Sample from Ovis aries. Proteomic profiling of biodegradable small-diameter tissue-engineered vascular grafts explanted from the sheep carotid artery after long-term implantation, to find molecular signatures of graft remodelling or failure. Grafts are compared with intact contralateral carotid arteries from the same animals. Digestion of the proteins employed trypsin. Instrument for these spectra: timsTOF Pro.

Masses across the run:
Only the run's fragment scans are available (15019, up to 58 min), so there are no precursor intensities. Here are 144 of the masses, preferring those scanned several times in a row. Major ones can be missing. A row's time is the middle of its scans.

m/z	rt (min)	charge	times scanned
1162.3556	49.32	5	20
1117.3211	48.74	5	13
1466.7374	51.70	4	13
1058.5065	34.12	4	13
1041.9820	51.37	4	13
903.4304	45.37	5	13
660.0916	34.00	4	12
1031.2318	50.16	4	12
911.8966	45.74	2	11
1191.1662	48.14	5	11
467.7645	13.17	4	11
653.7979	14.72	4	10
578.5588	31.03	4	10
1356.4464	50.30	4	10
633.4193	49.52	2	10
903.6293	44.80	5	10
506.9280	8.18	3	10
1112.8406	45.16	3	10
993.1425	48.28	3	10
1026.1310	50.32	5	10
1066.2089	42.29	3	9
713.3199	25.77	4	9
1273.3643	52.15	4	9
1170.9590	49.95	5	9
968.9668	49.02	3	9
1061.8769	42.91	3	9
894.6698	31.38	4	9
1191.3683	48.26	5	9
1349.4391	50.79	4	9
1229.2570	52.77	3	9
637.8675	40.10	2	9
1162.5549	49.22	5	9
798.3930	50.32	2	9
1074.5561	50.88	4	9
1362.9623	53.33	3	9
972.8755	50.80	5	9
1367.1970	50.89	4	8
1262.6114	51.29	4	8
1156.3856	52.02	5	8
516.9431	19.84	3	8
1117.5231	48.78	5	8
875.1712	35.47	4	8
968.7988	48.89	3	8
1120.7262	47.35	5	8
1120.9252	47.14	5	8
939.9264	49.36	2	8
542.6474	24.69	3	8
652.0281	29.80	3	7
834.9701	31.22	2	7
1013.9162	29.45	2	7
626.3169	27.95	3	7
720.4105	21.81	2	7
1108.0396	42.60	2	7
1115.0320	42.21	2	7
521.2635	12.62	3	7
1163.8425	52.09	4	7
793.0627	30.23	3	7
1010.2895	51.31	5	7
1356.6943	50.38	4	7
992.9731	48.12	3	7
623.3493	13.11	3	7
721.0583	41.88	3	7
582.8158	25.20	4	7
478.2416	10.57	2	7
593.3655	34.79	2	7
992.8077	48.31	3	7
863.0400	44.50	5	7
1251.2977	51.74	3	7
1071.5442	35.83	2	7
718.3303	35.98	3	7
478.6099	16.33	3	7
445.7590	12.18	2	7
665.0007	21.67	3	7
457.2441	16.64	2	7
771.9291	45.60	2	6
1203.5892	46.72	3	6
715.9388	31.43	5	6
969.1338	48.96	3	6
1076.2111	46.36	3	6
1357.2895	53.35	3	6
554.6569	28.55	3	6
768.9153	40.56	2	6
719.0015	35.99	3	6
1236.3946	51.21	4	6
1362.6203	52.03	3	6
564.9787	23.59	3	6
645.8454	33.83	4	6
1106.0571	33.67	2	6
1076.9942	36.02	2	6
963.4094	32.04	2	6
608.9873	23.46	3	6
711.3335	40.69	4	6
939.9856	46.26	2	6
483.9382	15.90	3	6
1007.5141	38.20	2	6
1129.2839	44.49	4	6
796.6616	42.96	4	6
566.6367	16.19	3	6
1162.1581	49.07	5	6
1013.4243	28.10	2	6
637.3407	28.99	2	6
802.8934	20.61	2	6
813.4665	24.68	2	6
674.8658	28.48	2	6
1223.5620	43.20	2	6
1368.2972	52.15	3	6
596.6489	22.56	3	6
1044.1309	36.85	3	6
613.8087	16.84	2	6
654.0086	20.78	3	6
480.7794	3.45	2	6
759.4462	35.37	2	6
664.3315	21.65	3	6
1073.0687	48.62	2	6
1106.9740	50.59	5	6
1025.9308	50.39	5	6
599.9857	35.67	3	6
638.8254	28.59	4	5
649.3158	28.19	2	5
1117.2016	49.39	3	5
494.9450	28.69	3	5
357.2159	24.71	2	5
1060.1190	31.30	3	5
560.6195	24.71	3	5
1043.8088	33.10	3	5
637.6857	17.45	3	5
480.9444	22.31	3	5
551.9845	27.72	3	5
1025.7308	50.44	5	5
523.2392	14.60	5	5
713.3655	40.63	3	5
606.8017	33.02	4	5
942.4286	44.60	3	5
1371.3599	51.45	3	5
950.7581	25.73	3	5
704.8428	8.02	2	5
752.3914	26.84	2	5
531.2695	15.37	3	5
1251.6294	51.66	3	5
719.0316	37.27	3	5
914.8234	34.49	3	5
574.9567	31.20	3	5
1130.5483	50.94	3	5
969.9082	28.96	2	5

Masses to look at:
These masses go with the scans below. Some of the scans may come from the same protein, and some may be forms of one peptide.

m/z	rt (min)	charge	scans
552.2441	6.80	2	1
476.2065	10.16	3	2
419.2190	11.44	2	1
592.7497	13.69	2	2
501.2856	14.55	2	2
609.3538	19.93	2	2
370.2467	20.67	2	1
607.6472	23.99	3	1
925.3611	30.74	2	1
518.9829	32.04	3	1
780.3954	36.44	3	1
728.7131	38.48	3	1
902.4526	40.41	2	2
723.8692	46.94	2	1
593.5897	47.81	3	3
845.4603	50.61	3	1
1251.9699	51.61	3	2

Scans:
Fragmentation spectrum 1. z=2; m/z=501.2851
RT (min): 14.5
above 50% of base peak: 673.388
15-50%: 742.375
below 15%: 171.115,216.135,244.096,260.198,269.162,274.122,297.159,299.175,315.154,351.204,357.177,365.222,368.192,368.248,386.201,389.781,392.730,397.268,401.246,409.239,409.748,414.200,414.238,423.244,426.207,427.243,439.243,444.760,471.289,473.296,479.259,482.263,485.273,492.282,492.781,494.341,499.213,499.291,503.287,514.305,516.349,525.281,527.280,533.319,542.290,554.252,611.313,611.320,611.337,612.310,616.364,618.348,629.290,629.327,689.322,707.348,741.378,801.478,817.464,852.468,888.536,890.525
Ion assignments:
mz,ion
260.198,y2
503.287,y4
616.364,y5
673.388,y6
801.478,y7
401.246,y7^2
444.760,y8^2
386.201,b4
499.291,b5
742.375,b7
485.273,y4-18
392.730,y7-17^2
368.192,b4-18
482.263,b5-17
492.282,p-18^2
492.781,p-17^2
171.115,int GL
216.135,int SK
357.177,int LQD
414.200,int GLQD
Sequence: [Acetyl]-ASKGLQDLK
Assignment confidence: 0.99
From: Adipogenesis regulatory factor (JEQ12_013041, A0A835ZRK7)

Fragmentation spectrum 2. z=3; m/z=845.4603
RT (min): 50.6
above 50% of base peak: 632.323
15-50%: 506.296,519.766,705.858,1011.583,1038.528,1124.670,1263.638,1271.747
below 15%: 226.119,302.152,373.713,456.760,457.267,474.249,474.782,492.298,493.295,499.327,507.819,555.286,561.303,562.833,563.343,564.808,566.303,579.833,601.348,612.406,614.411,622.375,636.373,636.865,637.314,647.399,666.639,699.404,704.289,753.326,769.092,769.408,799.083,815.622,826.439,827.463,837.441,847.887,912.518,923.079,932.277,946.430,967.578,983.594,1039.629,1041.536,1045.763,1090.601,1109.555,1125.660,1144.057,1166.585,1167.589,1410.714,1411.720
Ion assignments:
mz,ion
826.439,y6
1038.528,y8
519.766,y8^2
1109.555,y9
555.286,y9^2
1166.585,y10
1263.638,y11
632.323,y11^2
1410.714,y12
705.858,y12^2
499.327,b5
612.406,b6
912.518,b9
456.760,b9^2
1011.583,b10
506.296,b10^2
1124.670,b11
562.833,b11^2
1271.747,b12
636.373,b12^2
983.594,a10
226.119,int PGA
302.152,int FPG
1167.589,y10 M+1
1411.720,y12 M+1
Sequence: KGTVLLADNVIFPGAPDFLEYVR
Assignment confidence: 0.99
From: Catechol-O-methyltransferase (COMT, A0AC11B748)

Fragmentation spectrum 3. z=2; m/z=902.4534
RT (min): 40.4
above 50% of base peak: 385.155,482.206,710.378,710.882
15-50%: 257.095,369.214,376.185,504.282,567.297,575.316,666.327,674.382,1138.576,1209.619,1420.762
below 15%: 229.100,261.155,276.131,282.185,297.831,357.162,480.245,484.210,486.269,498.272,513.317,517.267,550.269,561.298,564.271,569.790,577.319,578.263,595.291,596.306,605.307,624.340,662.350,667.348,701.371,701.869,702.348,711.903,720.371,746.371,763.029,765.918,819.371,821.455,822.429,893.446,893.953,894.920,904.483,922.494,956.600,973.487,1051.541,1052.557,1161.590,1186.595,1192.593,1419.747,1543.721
Ion assignments:
mz,ion
261.155,y2
376.185,y3
504.282,y4
575.316,y5
674.382,y6
821.455,y7
922.494,y8
1051.541,y9
1138.576,y10
569.790,y10^2
1209.619,y11
605.307,y11^2
1419.747,y13
710.378,y13^2
257.095,b2
385.155,b3
482.206,b4
595.291,b5
666.327,b6
1543.721,b14
486.269,y4-18
904.483,y8-18
517.267,y9-18^2
1192.593,y11-17
596.306,y11-18^2
701.371,y13-18^2
701.869,y13-17^2
822.429,y15-17^2
578.263,b5-17
229.100,a2
357.162,a3
567.297,a5
893.446,p-18^2
893.953,p-17^2
369.214,int PLAS
710.882,y13^2 M+1
Sequence: C[Pyro-carbamidomethyl]LQPLASETFVAKDNK
Assignment confidence: 0.75
From: Four and a half LIM domains protein 1 (JEQ12_020348, A0A835ZL72), if the peptide is right

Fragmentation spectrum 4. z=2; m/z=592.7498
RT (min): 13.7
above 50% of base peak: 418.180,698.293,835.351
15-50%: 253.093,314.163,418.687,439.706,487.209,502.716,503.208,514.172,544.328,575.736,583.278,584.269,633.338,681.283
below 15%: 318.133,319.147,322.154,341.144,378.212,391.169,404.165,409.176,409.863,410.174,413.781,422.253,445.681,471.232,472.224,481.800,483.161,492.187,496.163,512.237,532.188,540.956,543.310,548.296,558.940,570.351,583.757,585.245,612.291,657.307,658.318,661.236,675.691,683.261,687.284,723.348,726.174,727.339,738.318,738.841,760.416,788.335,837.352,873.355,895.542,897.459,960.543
Ion assignments:
mz,ion
698.293,y5
835.351,y6
418.180,y6^2
487.209,b3
409.176,y6-18^2
322.154,a2
583.757,p-18^2
514.172,int HDTC[Carbamidomethyl]
Sequence: YWHDTC[Carbamidomethyl]FR
Assignment confidence: 0.70
From: Four and a half LIM domains protein 1 (JEQ12_020348, A0A835ZL72), if the peptide is right

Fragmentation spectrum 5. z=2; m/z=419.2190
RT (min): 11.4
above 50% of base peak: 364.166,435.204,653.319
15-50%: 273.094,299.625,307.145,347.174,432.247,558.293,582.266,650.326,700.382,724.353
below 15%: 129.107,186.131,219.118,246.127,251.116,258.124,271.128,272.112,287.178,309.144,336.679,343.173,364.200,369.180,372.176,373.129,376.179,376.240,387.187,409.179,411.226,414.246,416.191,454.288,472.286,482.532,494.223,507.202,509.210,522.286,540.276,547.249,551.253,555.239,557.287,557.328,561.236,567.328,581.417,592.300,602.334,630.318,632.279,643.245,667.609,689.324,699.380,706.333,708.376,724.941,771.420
Ion assignments:
mz,ion
307.145,y2
364.166,y3
435.204,y4
582.266,y5
653.319,y6
724.353,y7
347.174,int AFAG
Sequence: IAAFAGC[Carbamidomethyl]K
Assignment confidence: 0.99
From: Uncharacterized protein (LOC114117878, A0AC11CA48)

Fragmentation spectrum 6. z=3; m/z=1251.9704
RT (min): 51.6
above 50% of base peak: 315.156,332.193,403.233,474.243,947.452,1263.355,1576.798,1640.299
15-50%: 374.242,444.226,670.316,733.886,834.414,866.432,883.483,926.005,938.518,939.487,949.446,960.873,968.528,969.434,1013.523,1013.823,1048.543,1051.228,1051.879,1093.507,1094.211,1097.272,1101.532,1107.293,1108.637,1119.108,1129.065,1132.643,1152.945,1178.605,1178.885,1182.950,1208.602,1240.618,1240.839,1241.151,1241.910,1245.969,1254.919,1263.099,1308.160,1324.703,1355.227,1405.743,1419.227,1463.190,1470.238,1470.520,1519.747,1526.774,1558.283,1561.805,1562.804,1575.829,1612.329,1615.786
Ion assignments:
mz,ion
332.193,y3
403.233,y4
947.452,y9
1208.602,y24^2
1308.160,y27^2
733.886,b14^2
1241.151,b25^2
1178.605,b11-18
1245.969,p-18^3
Sequence: GLQDLKQQVEGAAQEAVTSAGTAVQQVVDQATEAGQK
Assignment confidence: 0.60
From: Adipogenesis regulatory factor (JEQ12_013041, A0A835ZRK7), if the peptide is right

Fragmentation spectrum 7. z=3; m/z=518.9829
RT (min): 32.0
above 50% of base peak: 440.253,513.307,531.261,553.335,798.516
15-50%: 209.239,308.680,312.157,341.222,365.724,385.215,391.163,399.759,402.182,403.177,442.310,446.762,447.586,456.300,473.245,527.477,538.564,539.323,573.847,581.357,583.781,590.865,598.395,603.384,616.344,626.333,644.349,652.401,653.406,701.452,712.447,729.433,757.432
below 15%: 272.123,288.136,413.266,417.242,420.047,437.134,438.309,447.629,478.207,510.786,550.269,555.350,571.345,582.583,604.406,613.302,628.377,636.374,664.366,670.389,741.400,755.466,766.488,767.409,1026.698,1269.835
Ion assignments:
mz,ion
701.452,y6
798.516,y7
399.759,y7^2
456.300,y8^2
712.447,y13^2
288.136,b3
531.261,b5
644.349,b6
757.432,b7
626.333,b6-18
729.433,a7
513.307,p-17^3
272.123,int GVD
312.157,int PVD
440.253,int PVDK
553.335,int PVDKL
652.401,int PVDKLV
Sequence: MGVDKIIPVDKLVK
Assignment confidence: 0.90
From: Microtubule-associated protein RP/EB family member 1 (JEQ12_004968, A0A835ZVM3)

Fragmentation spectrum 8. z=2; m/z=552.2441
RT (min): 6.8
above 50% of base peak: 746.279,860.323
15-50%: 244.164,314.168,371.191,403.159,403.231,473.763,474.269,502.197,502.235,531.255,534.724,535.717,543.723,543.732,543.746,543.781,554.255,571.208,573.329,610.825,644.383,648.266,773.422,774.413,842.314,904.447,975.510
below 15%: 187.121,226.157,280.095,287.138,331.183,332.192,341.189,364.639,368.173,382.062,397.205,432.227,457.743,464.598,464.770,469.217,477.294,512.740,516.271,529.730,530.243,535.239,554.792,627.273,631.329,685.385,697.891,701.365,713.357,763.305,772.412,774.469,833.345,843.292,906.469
Ion assignments:
mz,ion
244.164,y2
746.279,b6
860.323,b7
226.157,y2-18
364.639,b6-18^2
842.314,b7-18
843.292,b7-17
543.732,p-17^2
Sequence: C[Pyro-carbamidomethyl]TTREDNPK
Assignment confidence: 0.30
From: Four and a half LIM domains protein 1 (JEQ12_020348, A0A835ZL72), if the peptide is right

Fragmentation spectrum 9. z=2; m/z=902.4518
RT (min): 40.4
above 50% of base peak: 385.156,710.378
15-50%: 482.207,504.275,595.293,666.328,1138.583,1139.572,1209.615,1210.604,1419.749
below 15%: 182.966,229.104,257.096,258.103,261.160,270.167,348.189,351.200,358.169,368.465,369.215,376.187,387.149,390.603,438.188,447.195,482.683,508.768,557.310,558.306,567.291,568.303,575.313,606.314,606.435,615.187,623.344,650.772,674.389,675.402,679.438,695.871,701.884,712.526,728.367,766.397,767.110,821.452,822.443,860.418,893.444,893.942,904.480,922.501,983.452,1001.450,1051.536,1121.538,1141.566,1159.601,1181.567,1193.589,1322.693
Ion assignments:
mz,ion
261.160,y2
376.187,y3
504.275,y4
575.313,y5
674.389,y6
821.452,y7
922.501,y8
1051.536,y9
1138.583,y10
1209.615,y11
1322.693,y12
1419.749,y13
710.378,y13^2
257.096,b2
385.156,b3
482.207,b4
595.293,b5
666.328,b6
983.452,b9
358.169,y3-18
557.310,y5-18
904.480,y8-18
1121.538,y10-17
822.443,y15-17^2
229.104,a2
893.444,p-18^2
893.942,p-17^2
369.215,int PLAS
Sequence: C[Pyro-carbamidomethyl]LQPLASETFVAKDNK
Assignment confidence: 0.75
From: Four and a half LIM domains protein 1 (JEQ12_020348, A0A835ZL72), if the peptide is right

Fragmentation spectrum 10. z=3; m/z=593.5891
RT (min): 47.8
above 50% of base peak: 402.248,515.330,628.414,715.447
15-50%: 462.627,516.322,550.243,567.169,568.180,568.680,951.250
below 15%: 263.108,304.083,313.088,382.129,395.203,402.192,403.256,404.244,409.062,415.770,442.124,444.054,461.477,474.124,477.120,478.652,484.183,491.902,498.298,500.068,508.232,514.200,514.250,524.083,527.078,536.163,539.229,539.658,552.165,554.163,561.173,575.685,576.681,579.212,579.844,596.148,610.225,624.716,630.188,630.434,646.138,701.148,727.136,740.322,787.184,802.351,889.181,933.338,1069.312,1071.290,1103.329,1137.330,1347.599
Ion assignments: no assignments
Sequence: none found

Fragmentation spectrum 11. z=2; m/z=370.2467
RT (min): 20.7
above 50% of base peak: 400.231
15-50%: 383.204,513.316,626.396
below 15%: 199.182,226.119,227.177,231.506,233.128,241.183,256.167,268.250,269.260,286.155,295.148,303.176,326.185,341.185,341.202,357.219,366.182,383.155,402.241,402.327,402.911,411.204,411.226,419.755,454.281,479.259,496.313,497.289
Ion assignments:
mz,ion
303.176,y3
400.231,y4
513.316,y5
626.396,y6
227.177,b2
286.155,y3-17
383.204,y4-17
199.182,a2
226.119,int PGA
Sequence: LLLPGAR
Assignment confidence: 0.98
From: Catechol-O-methyltransferase (COMT, A0AC11B748)

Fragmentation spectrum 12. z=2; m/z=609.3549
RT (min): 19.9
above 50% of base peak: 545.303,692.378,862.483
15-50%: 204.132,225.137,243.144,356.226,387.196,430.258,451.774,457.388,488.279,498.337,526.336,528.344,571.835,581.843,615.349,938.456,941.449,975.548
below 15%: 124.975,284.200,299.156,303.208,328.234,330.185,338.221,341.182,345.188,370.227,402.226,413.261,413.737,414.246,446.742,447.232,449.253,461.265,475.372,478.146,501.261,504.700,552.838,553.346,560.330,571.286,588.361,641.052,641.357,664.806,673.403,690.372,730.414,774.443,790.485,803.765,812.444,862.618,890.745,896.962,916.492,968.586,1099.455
Ion assignments:
mz,ion
204.132,y2
303.208,y3
488.279,y6
545.303,y7
692.378,y8
862.483,y10
975.548,y11
243.144,b3
356.226,b4
526.336,b6
673.403,b7
730.414,b8
225.137,b3-18
338.221,b4-18
449.253,b11-18^2
328.234,a4
498.337,a6
Sequence: GGKIGLFGGAGVGK
Assignment confidence: 0.99
From: ATP synthase subunit beta (JEQ12_014590, A0A836AL76)

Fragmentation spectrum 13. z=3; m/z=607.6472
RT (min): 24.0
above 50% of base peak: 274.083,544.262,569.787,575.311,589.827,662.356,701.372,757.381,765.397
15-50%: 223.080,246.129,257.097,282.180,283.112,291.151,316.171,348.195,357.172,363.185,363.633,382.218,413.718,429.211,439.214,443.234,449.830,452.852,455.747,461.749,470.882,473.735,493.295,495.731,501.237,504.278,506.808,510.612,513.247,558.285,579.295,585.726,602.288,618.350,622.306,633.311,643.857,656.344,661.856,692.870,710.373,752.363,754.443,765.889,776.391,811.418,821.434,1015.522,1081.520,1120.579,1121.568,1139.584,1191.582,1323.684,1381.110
Ion assignments:
mz,ion
504.278,y4
575.311,y5
461.749,y8^2
569.787,y10^2
710.373,y13^2
558.285,y5-17
1191.582,y11-18
701.372,y13-18^2
765.397,y14-18^2
765.889,y14-17^2
282.180,int PLA
Sequence: C[Carbamidomethyl]LQPLASETFVAKDNK
Assignment confidence: 0.90
From: Four and a half LIM domains protein 1 (JEQ12_020348, A0A835ZL72)

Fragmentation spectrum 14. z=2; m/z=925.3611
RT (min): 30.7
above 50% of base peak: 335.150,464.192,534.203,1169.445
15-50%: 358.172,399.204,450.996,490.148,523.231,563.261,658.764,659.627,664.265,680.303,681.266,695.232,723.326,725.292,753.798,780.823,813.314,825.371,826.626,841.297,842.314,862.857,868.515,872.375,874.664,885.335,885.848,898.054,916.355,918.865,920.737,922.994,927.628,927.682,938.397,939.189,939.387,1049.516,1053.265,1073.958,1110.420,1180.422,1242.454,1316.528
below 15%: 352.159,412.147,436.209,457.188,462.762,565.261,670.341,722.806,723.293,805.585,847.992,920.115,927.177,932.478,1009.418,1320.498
Ion assignments:
mz,ion
335.150,y2
464.192,y3
563.261,y4
723.293,y5
1009.418,y8
1169.445,y9
1316.528,y10
658.764,y10^2
722.806,y11^2
534.203,b4
681.266,b5
841.297,b6
916.355,p-18^2
Sequence: C[Pyro-carbamidomethyl]FDKFC[Carbamidomethyl]ANTC[Carbamidomethyl]VEC[Carbamidomethyl]R
Assignment confidence: 0.70
From: Four and a half LIM domains protein 1 (JEQ12_020348, A0A835ZL72), if the peptide is right

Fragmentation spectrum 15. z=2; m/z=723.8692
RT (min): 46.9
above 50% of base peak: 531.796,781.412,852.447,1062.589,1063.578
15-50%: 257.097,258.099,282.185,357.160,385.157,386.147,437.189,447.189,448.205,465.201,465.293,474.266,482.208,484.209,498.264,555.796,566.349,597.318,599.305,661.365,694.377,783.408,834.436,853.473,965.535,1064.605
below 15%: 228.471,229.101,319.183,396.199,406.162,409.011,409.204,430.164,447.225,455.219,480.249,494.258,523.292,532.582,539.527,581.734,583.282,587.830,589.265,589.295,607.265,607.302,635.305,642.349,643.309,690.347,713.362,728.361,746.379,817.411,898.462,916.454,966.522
Ion assignments:
mz,ion
694.377,y6
781.412,y7
852.447,y8
965.535,y9
1062.589,y10
531.796,y10^2
385.157,b3
482.208,b4
834.436,y8-18
474.266,y9-18^2
357.160,a3
465.201,int SETF
599.305,int PLASET
Sequence: C[Carbamidomethyl]LQ[Ammonia-loss]PLASETFVAK
Assignment confidence: 0.35
From: Four and a half LIM domains protein 1 (JEQ12_020348, A0A835ZL72), if the peptide is right

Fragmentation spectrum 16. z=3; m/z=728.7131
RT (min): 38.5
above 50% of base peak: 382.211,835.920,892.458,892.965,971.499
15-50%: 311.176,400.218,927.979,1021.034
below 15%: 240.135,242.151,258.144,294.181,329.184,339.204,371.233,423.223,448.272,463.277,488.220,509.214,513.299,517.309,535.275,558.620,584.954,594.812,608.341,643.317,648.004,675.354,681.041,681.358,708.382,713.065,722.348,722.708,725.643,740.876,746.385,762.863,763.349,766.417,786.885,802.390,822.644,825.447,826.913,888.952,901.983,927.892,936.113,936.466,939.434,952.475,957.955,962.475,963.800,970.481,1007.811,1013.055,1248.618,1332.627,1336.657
Ion assignments: no assignments
Sequence: unassigned

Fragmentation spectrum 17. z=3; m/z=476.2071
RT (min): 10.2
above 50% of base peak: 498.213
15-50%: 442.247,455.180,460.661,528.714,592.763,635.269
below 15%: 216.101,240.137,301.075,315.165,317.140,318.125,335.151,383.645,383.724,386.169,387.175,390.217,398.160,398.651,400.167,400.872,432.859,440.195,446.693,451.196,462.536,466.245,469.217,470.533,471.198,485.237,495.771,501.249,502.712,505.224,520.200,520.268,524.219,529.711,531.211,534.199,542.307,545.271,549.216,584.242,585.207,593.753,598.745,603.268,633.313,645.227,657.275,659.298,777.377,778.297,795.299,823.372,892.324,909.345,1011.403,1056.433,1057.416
Ion assignments:
mz,ion
335.151,y2
498.213,y3
635.269,y4
795.299,y5
398.160,y5^2
909.345,y6
455.180,y6^2
1056.433,y7
528.714,y7^2
592.763,y8^2
657.275,y9^2
317.140,y2-18
318.125,y2-17
892.324,y6-17
520.200,y7-17^2
584.242,y8-17^2
470.533,p-17^3
390.217,int KFN
Sequence: [Acetyl]-AEKFNC[Carbamidomethyl]HYC[Carbamidomethyl]R
Assignment confidence: 0.99
From: Four and a half LIM domains protein 1 (JEQ12_020348, A0A835ZL72)

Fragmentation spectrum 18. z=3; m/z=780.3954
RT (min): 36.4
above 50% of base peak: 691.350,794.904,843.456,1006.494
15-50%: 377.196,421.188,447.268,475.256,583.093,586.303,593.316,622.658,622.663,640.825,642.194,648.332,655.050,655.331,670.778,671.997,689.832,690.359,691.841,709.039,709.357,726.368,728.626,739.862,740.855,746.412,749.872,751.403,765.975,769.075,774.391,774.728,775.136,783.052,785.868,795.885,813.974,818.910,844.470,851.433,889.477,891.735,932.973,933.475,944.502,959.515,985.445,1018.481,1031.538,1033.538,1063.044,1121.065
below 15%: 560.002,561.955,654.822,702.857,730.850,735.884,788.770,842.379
Ion assignments:
mz,ion
746.412,y6
843.456,y7
944.502,y8
1031.538,y9
726.368,y13^2
794.904,y14^2
851.433,y15^2
932.973,y16^2
1006.494,y17^2
1063.044,y18^2
475.256,b4
751.403,b6
959.515,b8
586.303,b10^2
654.822,b11^2
739.862,b13-18^2
774.391,p-18^3
774.728,p-17^3
933.475,y16^2 M+1
Sequence: VDLFYLHAPDHSTPVEETLR
Assignment confidence: 0.99
From: NADP-dependent oxidoreductase domain-containing protein (JEQ12_010173, A0A836D9G0)

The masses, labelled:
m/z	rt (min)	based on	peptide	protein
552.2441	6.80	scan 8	C[Pyro-carbamidomethyl]TTREDNPK (only a guess)	Four and a half LIM domains protein 1 (A0A835ZL72), if the peptide is right
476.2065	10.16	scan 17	[Acetyl]-AEKFNC[Carbamidomethyl]HYC[Carbamidomethyl]R	Four and a half LIM domains protein 1 (A0A835ZL72)
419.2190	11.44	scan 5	IAAFAGC[Carbamidomethyl]K	Uncharacterized protein (A0AC11CA48)
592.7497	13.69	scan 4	YWHDTC[Carbamidomethyl]FR (uncertain)	Four and a half LIM domains protein 1 (A0A835ZL72), if the peptide is right
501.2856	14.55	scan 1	[Acetyl]-ASKGLQDLK	Adipogenesis regulatory factor (A0A835ZRK7)
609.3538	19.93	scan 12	GGKIGLFGGAGVGK	ATP synthase subunit beta (A0A836AL76)
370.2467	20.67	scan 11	LLLPGAR	COMT
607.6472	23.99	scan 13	C[Carbamidomethyl]LQPLASETFVAKDNK	Four and a half LIM domains protein 1 (A0A835ZL72)
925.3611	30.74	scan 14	C[Pyro-carbamidomethyl]FDKFC[Carbamidomethyl]ANTC[Carbamidomethyl]VEC[Carbamidomethyl]R (uncertain)	Four and a half LIM domains protein 1 (A0A835ZL72), if the peptide is right
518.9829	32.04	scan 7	MGVDKIIPVDKLVK	Microtubule-associated protein RP/EB family member 1 (A0A835ZVM3)
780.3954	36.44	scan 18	VDLFYLHAPDHSTPVEETLR	NADP-dependent oxidoreductase domain-containing protein (A0A836D9G0)
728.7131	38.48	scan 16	unknown	-
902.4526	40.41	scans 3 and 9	C[Pyro-carbamidomethyl]LQPLASETFVAKDNK (uncertain)	Four and a half LIM domains protein 1 (A0A835ZL72), if the peptide is right
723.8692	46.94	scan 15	C[Carbamidomethyl]LQ[Ammonia-loss]PLASETFVAK (only a guess)	Four and a half LIM domains protein 1 (A0A835ZL72), if the peptide is right
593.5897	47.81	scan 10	unknown	-
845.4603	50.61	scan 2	KGTVLLADNVIFPGAPDFLEYVR	COMT
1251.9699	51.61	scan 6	GLQDLKQQVEGAAQEAVTSAGTAVQQVVDQATEAGQK (uncertain)	Adipogenesis regulatory factor (A0A835ZRK7), if the peptide is right

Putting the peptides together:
- Scans 2 and 11: 2 peptides of Catechol-O-methyltransferase (COMT, A0AC11B748). These scans cover residues 151-157 and 234-256 of its 293 residues.
- Scans 13 and 17: 2 peptides of Four and a half LIM domains protein 1 (JEQ12_020348, A0A835ZL72). These scans cover residues 23-32 and 92-107 of its 301 residues. Scans 3, 4, 8, 9, 14 and 15 may belong here too.